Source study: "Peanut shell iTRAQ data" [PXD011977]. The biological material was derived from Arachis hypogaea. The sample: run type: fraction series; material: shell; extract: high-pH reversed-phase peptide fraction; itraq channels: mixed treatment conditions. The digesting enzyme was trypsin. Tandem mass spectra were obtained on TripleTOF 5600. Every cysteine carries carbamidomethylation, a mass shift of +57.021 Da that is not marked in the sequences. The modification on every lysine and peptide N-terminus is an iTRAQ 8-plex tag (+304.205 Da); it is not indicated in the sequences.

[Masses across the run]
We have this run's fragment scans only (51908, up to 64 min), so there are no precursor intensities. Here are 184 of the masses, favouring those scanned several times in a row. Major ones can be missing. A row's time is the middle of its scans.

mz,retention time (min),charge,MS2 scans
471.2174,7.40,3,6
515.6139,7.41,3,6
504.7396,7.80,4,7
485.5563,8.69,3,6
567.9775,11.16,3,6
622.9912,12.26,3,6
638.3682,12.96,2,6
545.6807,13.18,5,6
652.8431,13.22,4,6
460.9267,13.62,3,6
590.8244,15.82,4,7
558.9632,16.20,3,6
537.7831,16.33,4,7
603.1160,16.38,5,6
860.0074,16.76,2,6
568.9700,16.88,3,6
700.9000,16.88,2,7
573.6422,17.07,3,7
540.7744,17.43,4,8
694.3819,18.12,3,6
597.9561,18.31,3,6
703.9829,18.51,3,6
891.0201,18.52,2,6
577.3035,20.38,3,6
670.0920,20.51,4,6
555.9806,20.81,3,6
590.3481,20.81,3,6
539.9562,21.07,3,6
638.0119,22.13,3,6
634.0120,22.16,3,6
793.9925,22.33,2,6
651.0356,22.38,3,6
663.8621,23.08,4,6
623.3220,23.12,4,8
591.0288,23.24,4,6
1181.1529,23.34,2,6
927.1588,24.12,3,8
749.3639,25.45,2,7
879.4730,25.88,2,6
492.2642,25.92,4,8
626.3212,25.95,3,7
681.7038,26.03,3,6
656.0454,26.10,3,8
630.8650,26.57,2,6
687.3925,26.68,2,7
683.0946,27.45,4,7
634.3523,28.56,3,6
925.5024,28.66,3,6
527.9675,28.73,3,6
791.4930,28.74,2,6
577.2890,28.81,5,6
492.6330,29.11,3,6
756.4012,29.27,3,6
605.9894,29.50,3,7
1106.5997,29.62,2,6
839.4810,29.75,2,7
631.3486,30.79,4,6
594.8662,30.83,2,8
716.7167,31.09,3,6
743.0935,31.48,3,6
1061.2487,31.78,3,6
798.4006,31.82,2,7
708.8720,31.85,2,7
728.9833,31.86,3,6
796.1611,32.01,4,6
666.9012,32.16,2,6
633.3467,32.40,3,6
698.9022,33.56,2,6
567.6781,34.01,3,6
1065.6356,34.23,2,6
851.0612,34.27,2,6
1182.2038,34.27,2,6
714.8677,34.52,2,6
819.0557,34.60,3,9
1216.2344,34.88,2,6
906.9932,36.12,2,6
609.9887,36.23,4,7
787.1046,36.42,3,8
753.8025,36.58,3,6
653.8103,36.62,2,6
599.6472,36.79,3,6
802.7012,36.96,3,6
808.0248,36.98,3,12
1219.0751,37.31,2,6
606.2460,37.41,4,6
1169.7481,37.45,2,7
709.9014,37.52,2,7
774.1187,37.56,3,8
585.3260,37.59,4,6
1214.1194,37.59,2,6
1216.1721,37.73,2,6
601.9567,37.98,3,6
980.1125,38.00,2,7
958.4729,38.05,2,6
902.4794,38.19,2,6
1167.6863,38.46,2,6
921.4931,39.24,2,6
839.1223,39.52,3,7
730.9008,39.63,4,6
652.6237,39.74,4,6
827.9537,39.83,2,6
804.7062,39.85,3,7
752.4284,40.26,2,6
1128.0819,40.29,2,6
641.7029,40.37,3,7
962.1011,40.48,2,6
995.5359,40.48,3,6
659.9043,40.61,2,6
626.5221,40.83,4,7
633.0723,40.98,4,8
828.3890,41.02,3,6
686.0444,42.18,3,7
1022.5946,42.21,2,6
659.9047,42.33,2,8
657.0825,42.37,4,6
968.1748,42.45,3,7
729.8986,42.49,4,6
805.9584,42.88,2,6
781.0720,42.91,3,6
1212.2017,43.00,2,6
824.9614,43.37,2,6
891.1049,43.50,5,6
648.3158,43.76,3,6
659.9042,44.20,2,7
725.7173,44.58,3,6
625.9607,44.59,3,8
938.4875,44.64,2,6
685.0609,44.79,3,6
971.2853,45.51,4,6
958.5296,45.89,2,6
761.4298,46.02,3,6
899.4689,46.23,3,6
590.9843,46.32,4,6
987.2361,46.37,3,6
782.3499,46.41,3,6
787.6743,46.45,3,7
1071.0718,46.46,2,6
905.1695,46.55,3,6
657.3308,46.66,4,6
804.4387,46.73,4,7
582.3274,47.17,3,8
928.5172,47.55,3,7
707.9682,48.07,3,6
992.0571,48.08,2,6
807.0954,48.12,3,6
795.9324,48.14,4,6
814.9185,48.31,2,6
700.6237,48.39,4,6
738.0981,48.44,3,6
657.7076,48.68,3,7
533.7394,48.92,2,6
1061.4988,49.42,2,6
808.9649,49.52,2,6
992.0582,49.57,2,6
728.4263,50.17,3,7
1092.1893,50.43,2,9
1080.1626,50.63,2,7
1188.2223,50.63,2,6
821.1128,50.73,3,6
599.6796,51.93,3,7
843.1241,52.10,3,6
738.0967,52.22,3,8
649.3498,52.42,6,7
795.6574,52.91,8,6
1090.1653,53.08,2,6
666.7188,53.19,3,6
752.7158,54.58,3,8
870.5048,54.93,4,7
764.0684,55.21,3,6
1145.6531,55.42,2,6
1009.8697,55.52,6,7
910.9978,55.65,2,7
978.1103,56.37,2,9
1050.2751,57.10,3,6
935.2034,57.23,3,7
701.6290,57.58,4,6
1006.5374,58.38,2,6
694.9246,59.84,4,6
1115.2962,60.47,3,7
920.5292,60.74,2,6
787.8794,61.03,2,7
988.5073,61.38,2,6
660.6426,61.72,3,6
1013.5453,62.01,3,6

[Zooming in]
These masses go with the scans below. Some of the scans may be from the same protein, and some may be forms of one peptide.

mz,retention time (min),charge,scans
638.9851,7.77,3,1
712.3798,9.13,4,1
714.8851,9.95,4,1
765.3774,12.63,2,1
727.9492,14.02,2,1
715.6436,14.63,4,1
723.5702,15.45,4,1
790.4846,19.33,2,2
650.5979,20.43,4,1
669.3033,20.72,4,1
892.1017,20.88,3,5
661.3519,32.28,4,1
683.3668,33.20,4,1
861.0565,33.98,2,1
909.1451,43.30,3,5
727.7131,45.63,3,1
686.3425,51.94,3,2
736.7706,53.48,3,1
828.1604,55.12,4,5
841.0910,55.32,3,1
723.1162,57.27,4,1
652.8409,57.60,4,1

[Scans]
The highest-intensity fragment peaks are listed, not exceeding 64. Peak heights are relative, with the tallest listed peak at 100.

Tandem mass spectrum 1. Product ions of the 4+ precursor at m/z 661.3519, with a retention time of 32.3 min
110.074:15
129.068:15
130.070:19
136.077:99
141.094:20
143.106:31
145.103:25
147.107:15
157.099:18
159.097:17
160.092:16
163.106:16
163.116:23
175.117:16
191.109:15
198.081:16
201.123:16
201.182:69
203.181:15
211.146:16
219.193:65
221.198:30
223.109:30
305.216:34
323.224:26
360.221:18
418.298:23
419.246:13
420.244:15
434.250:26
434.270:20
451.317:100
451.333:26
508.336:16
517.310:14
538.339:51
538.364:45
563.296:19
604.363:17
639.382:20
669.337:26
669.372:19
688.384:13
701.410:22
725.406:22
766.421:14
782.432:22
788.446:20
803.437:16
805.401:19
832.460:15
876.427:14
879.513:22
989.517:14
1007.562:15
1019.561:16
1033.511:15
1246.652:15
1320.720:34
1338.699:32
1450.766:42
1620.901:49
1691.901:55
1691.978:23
Fragment ions: Y immonium (136.077), b1 (434.250), y1 (451.317), y2 (538.339), b9++ (669.337), y3 (701.410), b11++ (782.432), y4 (788.446), b6-NH3 (1007.562), b10 (1450.766), b12 (1620.901), b13 (1691.901)
Likeliest peptide: EGYTLRPTDLLGAYSYSK (probable)
Protein: Auxin transport protein BIG (Ahy_Scaffold8g108391, A0A444WN27)

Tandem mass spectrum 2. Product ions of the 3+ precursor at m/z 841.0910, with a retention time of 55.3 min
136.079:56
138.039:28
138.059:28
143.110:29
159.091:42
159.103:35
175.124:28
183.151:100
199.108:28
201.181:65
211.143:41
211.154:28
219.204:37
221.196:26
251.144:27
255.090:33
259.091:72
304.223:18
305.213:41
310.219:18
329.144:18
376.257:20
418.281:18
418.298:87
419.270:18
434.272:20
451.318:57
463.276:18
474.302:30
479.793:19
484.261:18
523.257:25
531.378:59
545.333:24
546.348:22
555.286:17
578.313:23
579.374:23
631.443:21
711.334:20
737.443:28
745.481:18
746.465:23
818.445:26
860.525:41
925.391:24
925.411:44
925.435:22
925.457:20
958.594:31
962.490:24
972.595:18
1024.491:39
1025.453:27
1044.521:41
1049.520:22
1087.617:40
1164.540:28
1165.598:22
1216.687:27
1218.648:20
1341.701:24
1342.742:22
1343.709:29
Fragment ions: W immonium (159.091), b2 (463.276), y4 (474.302), y5 (545.333), b3 (578.313), y7 (818.445), b6 (925.435), y9 (962.490), b7 (1024.491), y10 (1049.520), y11 (1164.540)
Likeliest peptide: GTDTMDVWFDSGSSWASVLR (probable)
Protein: isoleucine--tRNA ligase (Ahy_B09g095869, A0A444XGX6)

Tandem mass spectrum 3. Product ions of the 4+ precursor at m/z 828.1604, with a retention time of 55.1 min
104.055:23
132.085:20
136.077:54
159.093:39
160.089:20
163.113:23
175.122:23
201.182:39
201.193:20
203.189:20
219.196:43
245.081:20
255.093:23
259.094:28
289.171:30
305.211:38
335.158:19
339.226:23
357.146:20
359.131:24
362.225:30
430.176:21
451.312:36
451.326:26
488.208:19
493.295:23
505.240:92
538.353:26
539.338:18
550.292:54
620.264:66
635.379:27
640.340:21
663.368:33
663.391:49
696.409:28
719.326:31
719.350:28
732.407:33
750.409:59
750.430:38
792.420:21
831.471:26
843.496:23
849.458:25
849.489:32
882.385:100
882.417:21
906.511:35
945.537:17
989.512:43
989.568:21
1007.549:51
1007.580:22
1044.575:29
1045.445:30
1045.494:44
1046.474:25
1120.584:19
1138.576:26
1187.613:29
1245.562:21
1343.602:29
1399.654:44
Fragment ions: M immonium (104.055), Y immonium (136.077), W immonium (159.093), whole tag (305.211), y5-NH3 (488.208), y5 (505.240), b3 (550.292), y6 (620.264), b4 (663.391), y7 (719.326), b5-H2O (732.407), b5 (750.409), b6-H2O (831.471), b6 (849.489), y8 (882.385), b7 (906.511), b8 (1007.549), y9 (1045.445), b9-H2O (1120.584), b9 (1138.576), y11 (1245.562), y13 (1399.654)
Likeliest peptide: GMGLSVGTMIAGWDETGPSLYYVDSEGGR (confident)
Protein: proteasome endopeptidase complex (Ahy_A08g041240, A0A445C227)

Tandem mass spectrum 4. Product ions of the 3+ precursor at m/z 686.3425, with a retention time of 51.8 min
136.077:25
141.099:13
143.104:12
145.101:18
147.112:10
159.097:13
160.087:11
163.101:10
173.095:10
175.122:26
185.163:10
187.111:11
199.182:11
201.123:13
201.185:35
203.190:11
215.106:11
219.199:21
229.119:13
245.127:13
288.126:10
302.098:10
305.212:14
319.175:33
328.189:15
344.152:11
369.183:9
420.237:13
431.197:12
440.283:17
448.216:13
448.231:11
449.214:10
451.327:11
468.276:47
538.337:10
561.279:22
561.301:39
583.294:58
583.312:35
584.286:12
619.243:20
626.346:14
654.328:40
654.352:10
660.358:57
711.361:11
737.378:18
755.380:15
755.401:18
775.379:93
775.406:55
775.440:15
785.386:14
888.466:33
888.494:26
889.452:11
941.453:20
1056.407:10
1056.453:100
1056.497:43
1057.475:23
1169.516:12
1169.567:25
Fragment ions: Y immonium (136.077), y3++ (160.087), y1 (175.122), DL-CO internal (201.123), DL internal (229.119), y2-NH3 (245.127), ADD internal (302.098), whole tag (305.212), y3 (319.175), IDV internal (328.189), y4-NH3 (431.197), a1 (440.283), y4 (448.216), b1 (468.276), y5 (561.301), b2 (583.312), a3 (626.346), b3 (654.352), y6 (660.358), b4-H2O (737.378), b4 (755.380), y7 (775.406), y8 (888.466), b6 (941.453), b7 (1056.497), b8 (1169.567)
Likeliest peptide: YDATADDLIDVIEGSR (confident)
Protein: 60S ribosomal protein L6 (Ahy_B06g084108, A0A444YQZ9)

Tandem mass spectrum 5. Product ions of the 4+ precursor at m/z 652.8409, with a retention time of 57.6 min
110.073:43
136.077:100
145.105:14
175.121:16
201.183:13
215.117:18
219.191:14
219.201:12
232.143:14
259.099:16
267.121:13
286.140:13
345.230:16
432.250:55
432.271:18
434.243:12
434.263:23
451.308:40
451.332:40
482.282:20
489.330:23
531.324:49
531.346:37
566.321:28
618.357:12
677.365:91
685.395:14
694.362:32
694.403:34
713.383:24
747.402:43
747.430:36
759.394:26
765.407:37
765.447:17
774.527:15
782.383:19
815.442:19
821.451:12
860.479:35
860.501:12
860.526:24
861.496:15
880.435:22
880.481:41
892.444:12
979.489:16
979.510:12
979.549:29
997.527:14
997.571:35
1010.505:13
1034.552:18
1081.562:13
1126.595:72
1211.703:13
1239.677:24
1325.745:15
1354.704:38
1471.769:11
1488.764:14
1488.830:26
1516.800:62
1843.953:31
Fragment ions: H immonium (110.073), Y immonium (136.077), y1 (175.121), y2-NH3 (215.117), y2 (232.143), VDA internal (286.140), y3 (345.230), y4 (432.250), b1 (434.263), y5 (531.324), b9++ (677.365), y7-H2O (747.402), b4 (747.430), b11++ (815.442), b5 (860.501), y9 (979.510), b6-H2O (979.549), b6 (997.571), b7 (1126.595), b8 (1239.677), b10 (1516.800), b13 (1843.953)
Likeliest peptide: ELAEIHEINYIVDAYVSLGR (confident)
Protein: Ketose-bisphosphate aldolase class-II family protein (DS421_19g645800, A0A6B9V6H0)

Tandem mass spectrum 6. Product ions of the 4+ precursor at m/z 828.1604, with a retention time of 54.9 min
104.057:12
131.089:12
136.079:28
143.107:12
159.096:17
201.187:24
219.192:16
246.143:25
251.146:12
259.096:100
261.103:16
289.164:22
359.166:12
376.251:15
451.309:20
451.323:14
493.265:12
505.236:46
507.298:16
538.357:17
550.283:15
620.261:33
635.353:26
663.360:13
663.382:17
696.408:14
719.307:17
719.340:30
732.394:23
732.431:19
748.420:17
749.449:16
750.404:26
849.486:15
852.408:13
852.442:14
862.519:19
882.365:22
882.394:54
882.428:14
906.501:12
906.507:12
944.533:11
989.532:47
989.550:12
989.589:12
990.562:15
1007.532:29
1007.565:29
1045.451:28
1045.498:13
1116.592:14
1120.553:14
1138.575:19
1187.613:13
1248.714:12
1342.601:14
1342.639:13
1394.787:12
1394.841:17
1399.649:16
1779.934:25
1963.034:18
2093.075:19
Same precursor as scan 3 and at about the same time. Recurring here: that scan's b8, b9, y5, y6, y7, y8, y9 and y13.
Fragment ions: y3 (289.164), b2 (493.265), y5 (505.236), y6 (620.261), b4 (663.382), y7 (719.340), b5-H2O (732.394), b5 (750.404), b6 (849.486), y8 (882.394), b7 (906.501), b8-H2O (989.532), b8 (1007.565), y9 (1045.451), b9 (1138.575), y12 (1342.639), y13 (1399.649)
Likeliest peptide: GMGLSVGTMIAGWDETGPSLYYVDSEGGR (confident)
Protein: proteasome endopeptidase complex (Ahy_A08g041240, A0A445C227)

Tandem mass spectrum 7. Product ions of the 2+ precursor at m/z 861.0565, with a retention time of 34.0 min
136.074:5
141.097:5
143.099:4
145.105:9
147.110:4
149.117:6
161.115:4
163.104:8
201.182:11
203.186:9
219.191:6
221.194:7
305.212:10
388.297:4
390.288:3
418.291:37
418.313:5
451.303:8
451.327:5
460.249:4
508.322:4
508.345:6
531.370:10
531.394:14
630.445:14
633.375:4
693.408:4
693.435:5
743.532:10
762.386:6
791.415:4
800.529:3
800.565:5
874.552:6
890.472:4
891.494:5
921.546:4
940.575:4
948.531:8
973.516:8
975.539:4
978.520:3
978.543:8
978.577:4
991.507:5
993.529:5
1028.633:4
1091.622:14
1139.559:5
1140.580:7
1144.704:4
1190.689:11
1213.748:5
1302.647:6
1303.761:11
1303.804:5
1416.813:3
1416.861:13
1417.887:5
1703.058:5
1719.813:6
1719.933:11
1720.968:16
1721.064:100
Fragment ions: whole tag (305.212), b1 (418.291), y1 (451.327), y2 (508.345), b3 (630.445), y4 (693.408), b4 (743.532), y5-NH3 (791.415), b5 (800.565), y6 (921.546), y7 (978.543), y8 (1091.622), y9 (1190.689), b9 (1213.748), y10 (1303.804), parent (1721.064)
Likeliest peptide: ILVLGLDNAGK (confident)
Protein: ADP-ribosylation factor (Ahy_B01g055108, A0A445AV70)

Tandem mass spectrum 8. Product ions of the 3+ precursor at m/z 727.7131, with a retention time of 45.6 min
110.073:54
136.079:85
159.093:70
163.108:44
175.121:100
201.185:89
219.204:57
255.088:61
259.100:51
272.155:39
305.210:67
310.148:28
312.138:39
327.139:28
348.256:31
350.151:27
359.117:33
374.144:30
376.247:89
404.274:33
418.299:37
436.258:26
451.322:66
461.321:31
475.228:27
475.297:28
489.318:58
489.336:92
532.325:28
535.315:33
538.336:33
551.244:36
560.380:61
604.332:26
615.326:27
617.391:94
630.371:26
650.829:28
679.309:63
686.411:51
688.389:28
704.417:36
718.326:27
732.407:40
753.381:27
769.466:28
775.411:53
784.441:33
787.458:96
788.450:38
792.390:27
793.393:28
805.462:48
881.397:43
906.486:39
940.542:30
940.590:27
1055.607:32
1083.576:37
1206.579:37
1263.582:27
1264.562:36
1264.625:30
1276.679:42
Fragment ions: y1 (175.121), a1 (348.256), b1 (376.247), b2 (489.336), y4 (551.244), b3 (560.380), b4 (617.391), y5 (679.309), b5-H2O (686.411), b5 (704.417), b6-H2O (787.458), y6 (792.390), y6 iso1 (793.393), b6 (805.462), y10 (1206.579), y11 (1263.582), b11 (1276.679)
Likeliest peptide: ALAGSTIGGEDLLQNMMR (confident)
Protein: Heat shock 70 kDa protein 8 (Ahy_B05g078622, A0A444Z7K8)

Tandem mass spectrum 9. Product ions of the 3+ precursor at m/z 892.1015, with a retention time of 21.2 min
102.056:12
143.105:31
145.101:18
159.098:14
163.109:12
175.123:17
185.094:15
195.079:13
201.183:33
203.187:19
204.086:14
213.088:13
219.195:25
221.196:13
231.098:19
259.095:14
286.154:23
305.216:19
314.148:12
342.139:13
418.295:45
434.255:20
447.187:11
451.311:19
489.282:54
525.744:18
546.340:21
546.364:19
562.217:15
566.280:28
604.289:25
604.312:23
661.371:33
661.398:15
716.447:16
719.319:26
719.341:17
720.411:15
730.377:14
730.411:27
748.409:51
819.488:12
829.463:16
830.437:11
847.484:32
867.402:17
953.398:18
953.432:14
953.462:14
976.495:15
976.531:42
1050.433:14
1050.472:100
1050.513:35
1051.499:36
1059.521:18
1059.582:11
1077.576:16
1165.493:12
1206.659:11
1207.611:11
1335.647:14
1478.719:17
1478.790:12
Fragment ions: E immonium (102.056), PS internal (185.094), DP internal (213.088), ET internal (231.098), EE internal (259.095), y2-NH3 (286.154), b1 (418.295), DPSF internal (447.187), y4 (489.282), y9++ (525.744), b2 (546.364), PSFDD internal (562.217), y5 (604.312), b3 (661.371), y6 (719.341), b4-H2O (730.411), b4 (748.409), a5 (819.488), b5-H2O (829.463), b5 (847.484), y8 (953.432), b6 (976.531), y9 (1050.472), b7-H2O (1059.582), b7 (1077.576), y10 (1165.493), b9 (1335.647)
Likeliest peptide: IQDSVETEESSDPSFDDSVQR (confident)
Protein: Sec16 Sec23-binding domain-containing protein (Ahy_B03g067491, A0A445A6Z6)

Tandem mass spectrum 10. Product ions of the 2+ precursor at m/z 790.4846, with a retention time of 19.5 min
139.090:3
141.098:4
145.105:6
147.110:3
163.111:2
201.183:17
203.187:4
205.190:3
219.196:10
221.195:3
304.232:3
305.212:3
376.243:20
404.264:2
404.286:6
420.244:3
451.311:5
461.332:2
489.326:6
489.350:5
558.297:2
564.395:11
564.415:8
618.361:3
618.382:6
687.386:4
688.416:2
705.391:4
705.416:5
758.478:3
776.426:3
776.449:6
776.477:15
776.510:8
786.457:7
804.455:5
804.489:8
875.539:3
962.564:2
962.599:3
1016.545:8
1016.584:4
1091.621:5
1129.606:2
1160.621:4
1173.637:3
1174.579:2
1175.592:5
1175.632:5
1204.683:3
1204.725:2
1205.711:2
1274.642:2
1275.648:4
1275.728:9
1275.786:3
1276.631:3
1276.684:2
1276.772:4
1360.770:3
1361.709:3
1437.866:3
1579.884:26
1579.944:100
Fragment ions: whole tag (305.212), b1 (376.243), y1 (451.311), a2 (461.332), b2 (489.326), y2 (564.395), b3 (618.382), b4-H2O (687.386), b4 (705.416), y4-H2O (758.478), y4 (776.477), b5-H2O (786.457), b5 (804.489), y5 (875.539), y6 (962.599), b7 (1016.545), y7 (1091.621), y8 (1204.725), parent (1579.944)
Likeliest peptide: AIESVPDLK (confident)
Protein: 60S ribosomal protein L6 (Ahy_B06g084108, A0A444YQZ9)

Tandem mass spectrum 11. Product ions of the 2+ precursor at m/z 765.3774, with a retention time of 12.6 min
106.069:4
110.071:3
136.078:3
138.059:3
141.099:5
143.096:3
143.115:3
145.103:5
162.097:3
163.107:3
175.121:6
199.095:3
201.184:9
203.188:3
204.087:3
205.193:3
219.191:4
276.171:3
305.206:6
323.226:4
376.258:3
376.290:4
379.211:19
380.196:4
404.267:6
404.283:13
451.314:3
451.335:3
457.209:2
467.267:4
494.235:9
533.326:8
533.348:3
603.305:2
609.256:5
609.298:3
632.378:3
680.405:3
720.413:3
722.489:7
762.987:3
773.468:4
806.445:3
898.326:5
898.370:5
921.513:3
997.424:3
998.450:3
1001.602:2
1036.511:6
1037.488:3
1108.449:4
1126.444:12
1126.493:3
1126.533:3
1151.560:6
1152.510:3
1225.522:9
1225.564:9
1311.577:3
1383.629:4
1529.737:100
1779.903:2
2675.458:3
Fragment ions: y1 (175.121), a1 (376.290), y3 (379.211), b1 (404.283), y4 (494.235), b2 (533.326), y5 (609.256), b5 (806.445), y8 (898.370), y9 (997.424), b7 (1036.511), y10-H2O (1108.449), y10 (1126.444), parent (1529.737)
Likeliest peptide: VEVSSDDDGFR (confident)
Protein: Agenet domain-containing protein (Ahy_B09g096273, A0A444XJI9)

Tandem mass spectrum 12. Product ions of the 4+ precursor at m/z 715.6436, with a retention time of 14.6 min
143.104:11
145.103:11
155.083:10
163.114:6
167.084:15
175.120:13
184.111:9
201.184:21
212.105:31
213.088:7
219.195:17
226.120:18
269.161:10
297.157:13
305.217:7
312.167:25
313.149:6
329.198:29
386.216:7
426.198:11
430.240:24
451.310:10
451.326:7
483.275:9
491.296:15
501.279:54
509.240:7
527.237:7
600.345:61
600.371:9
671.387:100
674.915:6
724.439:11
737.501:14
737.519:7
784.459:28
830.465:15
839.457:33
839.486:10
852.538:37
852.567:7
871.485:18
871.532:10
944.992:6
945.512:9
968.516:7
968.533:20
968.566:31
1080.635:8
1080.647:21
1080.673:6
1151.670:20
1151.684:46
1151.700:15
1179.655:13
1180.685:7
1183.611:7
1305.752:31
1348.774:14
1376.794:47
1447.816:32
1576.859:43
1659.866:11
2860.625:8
Fragment ions: y1 (175.120), APG internal (226.120), APGA internal (297.157), y3-NH3 (312.167), TPN internal (313.149), y3 (329.198), PGAAE internal (426.198), y4 (430.240), y5-H2O (483.275), y5 (501.279), y6 (600.345), y7 (671.387), b1 (737.519), y8 (784.459), b11-NH3++ (830.465), y9 (871.485)
Likeliest peptide: KNEVAPGAAETPNTSLAVATPGR (probable)
Protein: H15 domain-containing protein (Ahy_A05g022879, A0A445D1U9)

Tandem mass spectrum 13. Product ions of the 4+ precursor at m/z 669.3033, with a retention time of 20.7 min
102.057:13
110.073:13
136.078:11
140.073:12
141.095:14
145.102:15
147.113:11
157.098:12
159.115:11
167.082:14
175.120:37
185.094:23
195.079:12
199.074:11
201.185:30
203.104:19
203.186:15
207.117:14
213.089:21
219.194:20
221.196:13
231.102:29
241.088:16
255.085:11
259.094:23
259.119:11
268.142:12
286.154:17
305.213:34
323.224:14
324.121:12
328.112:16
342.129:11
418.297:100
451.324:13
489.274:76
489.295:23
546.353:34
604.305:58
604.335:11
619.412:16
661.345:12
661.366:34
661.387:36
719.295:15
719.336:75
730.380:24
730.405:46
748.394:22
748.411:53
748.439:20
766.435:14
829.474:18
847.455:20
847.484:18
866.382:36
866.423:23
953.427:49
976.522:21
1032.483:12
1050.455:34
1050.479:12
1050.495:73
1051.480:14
Same neutral mass as scan 9, at another charge and at about the same time. The peaks in common include that scan's b4, b5, b6, y4, y5, y6, y8 and y9.
Fragment ions: PS-CO internal (157.098), PS-H2O internal (167.082), y1 (175.120), PS internal (185.094), DP internal (213.089), EE internal (259.094), y2-NH3 (286.154), whole tag (305.213), b1 (418.297), y4 (489.274), b2 (546.353), y5 (604.305), b3 (661.387), y6 (719.336), b4-H2O (730.405), b4 (748.411), b5-H2O (829.474), b5 (847.484), y8 (953.427), b6 (976.522), y9-H2O (1032.483), y9 (1050.479), y9 iso1 (1051.480)
Likeliest peptide: IQDSVETEESSDPSFDDSVQR (confident)
Protein: Sec16 Sec23-binding domain-containing protein (Ahy_B03g067491, A0A445A6Z6)

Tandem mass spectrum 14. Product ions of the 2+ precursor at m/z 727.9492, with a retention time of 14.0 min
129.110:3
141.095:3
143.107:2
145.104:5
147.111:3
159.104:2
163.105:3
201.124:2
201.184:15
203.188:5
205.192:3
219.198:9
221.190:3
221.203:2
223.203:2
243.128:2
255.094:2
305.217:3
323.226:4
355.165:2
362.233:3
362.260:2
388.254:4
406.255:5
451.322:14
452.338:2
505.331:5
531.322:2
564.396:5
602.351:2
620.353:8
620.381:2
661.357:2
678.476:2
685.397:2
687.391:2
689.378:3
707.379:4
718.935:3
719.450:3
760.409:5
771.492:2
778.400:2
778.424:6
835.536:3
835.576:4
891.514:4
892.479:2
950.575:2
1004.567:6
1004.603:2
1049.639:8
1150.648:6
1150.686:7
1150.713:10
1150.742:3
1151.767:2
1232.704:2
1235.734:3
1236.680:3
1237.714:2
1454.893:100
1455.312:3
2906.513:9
Fragment ions: b1 (406.255), y1 (451.322), b2 (505.331), y2 (564.396), b3-H2O (602.351), b3 (620.353), b4-H2O (689.378), b4 (707.379), parent-NH3++ (719.450), b5-H2O (760.409), b5 (778.424), b6 (891.514), y6 (950.575), b7 (1004.603), y7 (1049.639), parent (1454.893)
Likeliest peptide: TVDSALIK (probable)
Protein: 60S ribosomal protein L6 (Ahy_B06g084108, A0A444YQZ9)

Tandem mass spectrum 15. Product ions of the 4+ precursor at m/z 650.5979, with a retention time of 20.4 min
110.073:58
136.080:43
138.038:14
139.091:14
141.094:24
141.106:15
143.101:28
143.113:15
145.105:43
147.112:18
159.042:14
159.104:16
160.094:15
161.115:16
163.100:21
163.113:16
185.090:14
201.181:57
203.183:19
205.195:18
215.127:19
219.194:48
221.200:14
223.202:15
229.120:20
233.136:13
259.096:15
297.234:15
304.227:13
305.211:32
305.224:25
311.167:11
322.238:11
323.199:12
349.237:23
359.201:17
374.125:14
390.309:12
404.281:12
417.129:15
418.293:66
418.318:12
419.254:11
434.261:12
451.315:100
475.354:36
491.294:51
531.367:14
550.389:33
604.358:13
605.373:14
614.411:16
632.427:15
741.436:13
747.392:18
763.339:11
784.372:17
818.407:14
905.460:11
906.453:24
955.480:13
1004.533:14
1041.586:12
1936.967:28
Fragment ions: whole tag (305.211), a1 (390.309), b1 (418.293), y1 (451.315), y2 (550.389), b3-H2O (614.411), b3 (632.427), b15 (1936.967)
Likeliest peptide: ILTEGEGYERPNEGSIVK (probable)
Protein: peptidylprolyl isomerase (DS421_19g645320, A0A6B9V5B3)

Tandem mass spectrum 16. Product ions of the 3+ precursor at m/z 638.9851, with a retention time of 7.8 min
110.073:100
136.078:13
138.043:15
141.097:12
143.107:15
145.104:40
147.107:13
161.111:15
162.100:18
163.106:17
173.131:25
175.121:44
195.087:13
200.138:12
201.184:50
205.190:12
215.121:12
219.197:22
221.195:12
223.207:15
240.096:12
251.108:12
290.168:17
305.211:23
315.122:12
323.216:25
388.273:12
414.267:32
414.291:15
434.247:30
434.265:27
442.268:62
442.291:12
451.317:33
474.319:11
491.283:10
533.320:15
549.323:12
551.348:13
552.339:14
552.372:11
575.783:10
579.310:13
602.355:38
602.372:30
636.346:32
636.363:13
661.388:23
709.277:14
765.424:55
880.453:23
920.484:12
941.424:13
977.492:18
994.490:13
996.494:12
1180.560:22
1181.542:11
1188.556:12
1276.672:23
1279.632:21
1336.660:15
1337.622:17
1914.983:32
Fragment ions: H immonium (110.073), Y immonium (136.078), y1 (175.121), b2++ (290.168), whole tag (305.211), b1 (442.268), b8++ (575.783), y6 (602.355), b3 (636.346), y7 (765.424), y8 (880.453), y9 (994.490), y11 (1180.560), y12 (1279.632), y13 (1336.660), parent (1914.983)
Likeliest peptide: HHGVGENDYGAVSLR (confident)
Protein: Sec16 Sec23-binding domain-containing protein (Ahy_B03g067491, A0A445A6Z6)

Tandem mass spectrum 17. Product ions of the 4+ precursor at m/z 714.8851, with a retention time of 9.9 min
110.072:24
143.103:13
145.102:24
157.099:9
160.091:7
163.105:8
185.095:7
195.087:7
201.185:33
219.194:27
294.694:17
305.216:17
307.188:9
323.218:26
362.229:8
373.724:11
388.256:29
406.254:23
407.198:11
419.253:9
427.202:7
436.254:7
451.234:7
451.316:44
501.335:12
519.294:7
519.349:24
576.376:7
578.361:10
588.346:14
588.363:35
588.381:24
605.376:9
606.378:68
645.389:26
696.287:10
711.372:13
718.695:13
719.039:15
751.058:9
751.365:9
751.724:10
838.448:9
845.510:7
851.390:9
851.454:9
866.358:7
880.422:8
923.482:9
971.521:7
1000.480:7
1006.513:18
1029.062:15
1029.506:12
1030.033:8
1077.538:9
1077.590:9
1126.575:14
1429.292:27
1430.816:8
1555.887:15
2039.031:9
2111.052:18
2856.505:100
Fragment ions: H immonium (110.072), GH internal (195.087), y2++ (294.694), y4++ (373.724), b1 (406.254), y1 (451.316), b2-H2O (501.335), y11+++ (519.294), b2 (519.349), b3-H2O (588.363), y2 (588.381), b3 (606.378), y3 (645.389), y17+++ (718.695), y18+++ (751.058), y5 (845.510), b16++ (1006.513), y17++ (1077.538), b19-NH3++ (1126.575), y11 (1555.887), y16-H2O (2039.031), b17 (2111.052), parent (2856.505)
Likeliest peptide: TLSPPPDSSDQRPTVEVTGHK (confident)
Protein: Exosome complex component CSL4 C-terminal domain-containing protein (Ahy_A09g043936, A0A445BJA9)

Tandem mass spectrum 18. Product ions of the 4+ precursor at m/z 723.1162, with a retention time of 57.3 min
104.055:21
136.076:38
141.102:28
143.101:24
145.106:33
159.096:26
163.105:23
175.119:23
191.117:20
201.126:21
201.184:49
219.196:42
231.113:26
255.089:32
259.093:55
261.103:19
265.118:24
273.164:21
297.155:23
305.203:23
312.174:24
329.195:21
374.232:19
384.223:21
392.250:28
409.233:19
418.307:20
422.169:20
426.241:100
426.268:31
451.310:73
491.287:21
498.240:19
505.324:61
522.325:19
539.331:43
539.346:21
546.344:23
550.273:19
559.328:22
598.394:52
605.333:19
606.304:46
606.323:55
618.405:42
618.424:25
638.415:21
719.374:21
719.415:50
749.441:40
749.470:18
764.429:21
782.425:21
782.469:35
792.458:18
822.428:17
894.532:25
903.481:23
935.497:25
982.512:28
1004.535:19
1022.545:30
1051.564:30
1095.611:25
Fragment ions: Y immonium (136.076), y1 (451.310), b1 (491.287), y2 (598.394), b2 (606.323), b3 (719.415), y5 (894.532), b5 (903.481)
Likeliest peptide: WDLPSFFFTYEEEPAQFK (probable)
Protein: Glycosyltransferase (Ahy_B04g073560, A0A444ZQR5)
Another precursor seems to contribute: SILMEGSLVETQSILEAGSVLPPGR, 4+, precursor 722.64. Ions: y1 (175.119), y4 (426.241), b2 (505.324), y5 (539.331), b7 (1022.545), y11 (1095.611)

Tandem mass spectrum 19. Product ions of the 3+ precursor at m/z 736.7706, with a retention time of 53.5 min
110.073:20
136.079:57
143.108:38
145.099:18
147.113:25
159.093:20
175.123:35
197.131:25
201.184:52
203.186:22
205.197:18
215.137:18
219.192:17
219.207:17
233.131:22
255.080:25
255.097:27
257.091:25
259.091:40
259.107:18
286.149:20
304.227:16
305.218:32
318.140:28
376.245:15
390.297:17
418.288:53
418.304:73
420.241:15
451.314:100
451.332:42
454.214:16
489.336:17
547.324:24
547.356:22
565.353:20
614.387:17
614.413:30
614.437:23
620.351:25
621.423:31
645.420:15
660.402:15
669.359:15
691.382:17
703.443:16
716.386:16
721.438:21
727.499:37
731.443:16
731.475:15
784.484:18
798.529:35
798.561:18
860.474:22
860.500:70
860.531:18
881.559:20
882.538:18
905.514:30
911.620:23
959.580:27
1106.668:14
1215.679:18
Fragment ions: a1 (390.297), b1 (418.304), y1 (451.314), b3 (614.413), y3 (621.423), b4 (727.499), y4 (784.484), b5 (798.529), b6 (911.620)
Likeliest peptide: LPVLALVDSDPYGLK (confident)
Protein: DNA topoisomerase 6 subunit A (TOP6A, A0A444XYN0)

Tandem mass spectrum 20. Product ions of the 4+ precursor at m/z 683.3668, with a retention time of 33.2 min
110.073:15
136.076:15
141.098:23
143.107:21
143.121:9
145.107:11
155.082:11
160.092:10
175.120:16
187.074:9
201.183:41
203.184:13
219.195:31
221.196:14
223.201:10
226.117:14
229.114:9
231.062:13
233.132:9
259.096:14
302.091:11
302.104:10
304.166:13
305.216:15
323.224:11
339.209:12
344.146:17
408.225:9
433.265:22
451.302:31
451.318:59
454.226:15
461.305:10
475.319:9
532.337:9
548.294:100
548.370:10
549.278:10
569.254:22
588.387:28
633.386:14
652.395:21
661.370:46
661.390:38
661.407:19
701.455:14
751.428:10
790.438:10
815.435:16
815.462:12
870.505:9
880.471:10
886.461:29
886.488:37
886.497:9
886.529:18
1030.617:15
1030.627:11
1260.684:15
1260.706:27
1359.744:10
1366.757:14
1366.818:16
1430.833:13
Fragment ions: H immonium (110.073), PGA internal (226.117), LDD internal (344.146), b1 (433.265), y1 (451.318), PGALD internal (454.226), b2 (548.294), PGALDD internal (569.254), y2 (588.387), a3 (633.386), b3 (661.390), y3 (701.455), y11++ (751.428), b5 (815.462), b6 (886.497), y6 (1030.617), y8 (1260.706), y10 (1430.833)
Likeliest peptide: QDLPGALDDAAVTESLELHK (confident)
Protein: ADP-ribosylation factor (Ahy_B01g055108, A0A445AV70)

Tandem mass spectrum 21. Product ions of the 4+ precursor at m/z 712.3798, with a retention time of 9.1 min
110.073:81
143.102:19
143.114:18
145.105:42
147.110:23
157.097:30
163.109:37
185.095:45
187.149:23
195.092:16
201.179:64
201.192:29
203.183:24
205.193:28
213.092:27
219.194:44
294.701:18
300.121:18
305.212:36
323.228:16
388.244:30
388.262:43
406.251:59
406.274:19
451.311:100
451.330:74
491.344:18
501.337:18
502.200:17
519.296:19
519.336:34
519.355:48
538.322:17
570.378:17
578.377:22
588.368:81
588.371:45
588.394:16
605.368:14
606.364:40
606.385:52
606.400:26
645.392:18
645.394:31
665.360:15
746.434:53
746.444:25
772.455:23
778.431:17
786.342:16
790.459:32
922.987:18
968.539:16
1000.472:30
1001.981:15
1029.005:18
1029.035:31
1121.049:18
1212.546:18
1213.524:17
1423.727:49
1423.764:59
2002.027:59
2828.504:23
Fragment ions: H immonium (110.073), whole tag (305.212), b1 (406.251), y1 (451.311), a2 (491.344), b2-H2O (501.337), y11+++ (519.296), b2 (519.336), a3 (578.377), b3-H2O (588.368), y2 (588.371), b3 (606.385), y3 (645.394), y4 (746.444), b5-H2O (772.455), y11++ (778.431), b5 (790.459), y14++ (922.987), y16++ (1029.035), b19-H2O++ (1121.049), b16 (2002.027)
Likeliest peptide: TLSPSPDSSDQRPTVEVTGHK (confident)
Protein: a variant or close relative of Exosome complex component CSL4 C-terminal domain-containing protein (Ahy_A09g043936, A0A445BJA9)

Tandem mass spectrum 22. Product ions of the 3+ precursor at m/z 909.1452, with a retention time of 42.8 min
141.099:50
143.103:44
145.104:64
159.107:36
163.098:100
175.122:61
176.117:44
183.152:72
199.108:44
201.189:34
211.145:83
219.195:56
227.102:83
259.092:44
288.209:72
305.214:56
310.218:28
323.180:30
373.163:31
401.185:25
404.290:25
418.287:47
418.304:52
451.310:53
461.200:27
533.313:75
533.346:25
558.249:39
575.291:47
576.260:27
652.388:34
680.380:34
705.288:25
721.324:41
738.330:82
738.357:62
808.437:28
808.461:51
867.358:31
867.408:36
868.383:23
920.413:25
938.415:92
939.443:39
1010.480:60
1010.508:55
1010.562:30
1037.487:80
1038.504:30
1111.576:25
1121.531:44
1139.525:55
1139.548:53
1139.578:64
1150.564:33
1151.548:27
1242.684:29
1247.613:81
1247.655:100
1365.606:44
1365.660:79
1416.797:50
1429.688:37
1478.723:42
Fragment ions: y1 (175.122), whole tag (305.214), b1 (418.304), y4-NH3 (461.200), b2 (533.313), y5-NH3 (558.249), a3 (652.388), b3 (680.380), y6-NH3 (721.324), y6 (738.330), b4 (808.461), y8-H2O (920.413), y8 (938.415), b6 (1010.508), y9 (1037.487), b7-H2O (1121.531), b7 (1139.548), y10 (1150.564), y11 (1247.613), b9 (1365.660), b10 (1478.723)
Likeliest peptide: LDFQSDEPELPLVAEYPSSER (confident)
Protein: Sec16 Sec23-binding domain-containing protein (Ahy_B03g067491, A0A445A6Z6)

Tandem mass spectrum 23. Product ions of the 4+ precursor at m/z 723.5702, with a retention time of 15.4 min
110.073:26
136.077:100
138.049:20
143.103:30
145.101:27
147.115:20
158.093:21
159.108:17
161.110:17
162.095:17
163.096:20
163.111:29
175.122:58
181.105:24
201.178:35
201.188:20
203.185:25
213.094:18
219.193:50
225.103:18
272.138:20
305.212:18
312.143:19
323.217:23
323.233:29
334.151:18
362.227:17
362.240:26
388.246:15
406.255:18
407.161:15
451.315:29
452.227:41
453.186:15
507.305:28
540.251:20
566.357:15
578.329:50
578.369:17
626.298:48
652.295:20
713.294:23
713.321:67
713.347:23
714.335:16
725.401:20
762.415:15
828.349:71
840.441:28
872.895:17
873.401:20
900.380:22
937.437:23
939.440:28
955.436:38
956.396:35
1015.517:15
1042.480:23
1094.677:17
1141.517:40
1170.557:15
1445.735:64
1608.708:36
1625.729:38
Fragment ions: H immonium (110.073), Y immonium (136.077), y1-NH3 (158.093), y2-NH3 (272.138), whole tag (305.212), b1 (406.255), y3 (452.227), b2 (507.305), y5 (626.298), y6 (713.321), b4 (725.401), y7 (828.349), b5 (840.441), y9 (956.396), b7 (1042.480), b8 (1170.557), b13-NH3 (1608.708), b13 (1625.729)
Likeliest peptide: TTAFDN[Deamidated]SQSHSGSFYGADSSSYNR (probable) or TTAFDNSQ[Deamidated]SHSGSFYGADSSSYNR (unlikely)
The fragments leave the site open.
Protein: Sec16 Sec23-binding domain-containing protein (Ahy_B03g067491, A0A445A6Z6)

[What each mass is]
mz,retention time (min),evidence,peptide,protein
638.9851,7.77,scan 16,HHGVGENDYGAVSLR,Sec16 Sec23-binding domain-containing protein (A0A445A6Z6)
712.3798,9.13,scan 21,TLSPSPDSSDQRPTVEVTGHK,a variant or close relative of Exosome complex component CSL4 C-terminal domain-containing protein (A0A445BJA9)
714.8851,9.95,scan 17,TLSPPPDSSDQRPTVEVTGHK,Exosome complex component CSL4 C-terminal domain-containing protein (A0A445BJA9)
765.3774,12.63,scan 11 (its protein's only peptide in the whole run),VEVSSDDDGFR,Agenet domain-containing protein (A0A444XJI9) (rests on one peptide)
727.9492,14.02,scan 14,TVDSALIK,60S ribosomal protein L6 (A0A444YQZ9)
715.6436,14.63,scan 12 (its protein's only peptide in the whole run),KNEVAPGAAETPNTSLAVATPGR,H15 domain-containing protein (A0A445D1U9) (rests on one peptide)
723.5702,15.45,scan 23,TTAFDN[Deamidated]SQSHSGSFYGADSSSYNR (site uncertain),Sec16 Sec23-binding domain-containing protein (A0A445A6Z6)
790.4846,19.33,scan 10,AIESVPDLK,60S ribosomal protein L6 (A0A444YQZ9)
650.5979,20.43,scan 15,ILTEGEGYERPNEGSIVK,peptidylprolyl isomerase (A0A6B9V5B3)
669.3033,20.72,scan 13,IQDSVETEESSDPSFDDSVQR,Sec16 Sec23-binding domain-containing protein (A0A445A6Z6)
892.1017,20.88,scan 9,IQDSVETEESSDPSFDDSVQR,Sec16 Sec23-binding domain-containing protein (A0A445A6Z6)
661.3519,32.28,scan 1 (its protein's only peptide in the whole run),EGYTLRPTDLLGAYSYSK,Auxin transport protein BIG (A0A444WN27) (rests on one peptide)
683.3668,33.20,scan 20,QDLPGALDDAAVTESLELHK,ADP-ribosylation factor (A0A445AV70)
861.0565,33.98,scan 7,ILVLGLDNAGK,ADP-ribosylation factor (A0A445AV70)
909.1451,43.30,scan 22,LDFQSDEPELPLVAEYPSSER,Sec16 Sec23-binding domain-containing protein (A0A445A6Z6)
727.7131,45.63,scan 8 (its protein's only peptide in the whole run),ALAGSTIGGEDLLQNMMR,Heat shock 70 kDa protein 8 (A0A444Z7K8) (rests on one peptide)
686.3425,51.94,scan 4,YDATADDLIDVIEGSR,60S ribosomal protein L6 (A0A444YQZ9)
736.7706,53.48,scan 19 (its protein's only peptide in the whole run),LPVLALVDSDPYGLK,TOP6A (rests on one peptide)
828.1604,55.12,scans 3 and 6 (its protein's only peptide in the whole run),GMGLSVGTMIAGWDETGPSLYYVDSEGGR,proteasome endopeptidase complex (A0A445C227) (rests on one peptide)
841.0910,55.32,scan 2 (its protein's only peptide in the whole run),GTDTMDVWFDSGSSWASVLR,isoleucine--tRNA ligase (A0A444XGX6) (rests on one peptide)
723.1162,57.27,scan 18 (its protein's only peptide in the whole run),WDLPSFFFTYEEEPAQFK,Glycosyltransferase (A0A444ZQR5) (rests on one peptide)
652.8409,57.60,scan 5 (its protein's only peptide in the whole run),ELAEIHEINYIVDAYVSLGR,Ketose-bisphosphate aldolase class-II family protein (A0A6B9V6H0) (rests on one peptide)

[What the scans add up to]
- Scans 4, 10 and 14: 3 peptides of 60S ribosomal protein L6 (Ahy_B06g084108, A0A444YQZ9). These scans cover residues 198-214 and 392-407 of its 534 residues.
- Scans 7 and 20: 2 peptides of ADP-ribosylation factor (Ahy_B01g055108, A0A445AV70). These scans cover residues 20-30 and 167-186 of its 221 residues.
- Scans 9, 13, 16, 22 and 23: 4 peptides of Sec16 Sec23-binding domain-containing protein (Ahy_B03g067491, A0A445A6Z6). These scans cover residues 46-66, 341-355, 548-568 and 790-813 of its 1115 residues.
- Scans 17 and 21: 2 peptides of Exosome complex component CSL4 C-terminal domain-containing protein (Ahy_A09g043936, A0A445BJA9) or of its close relatives.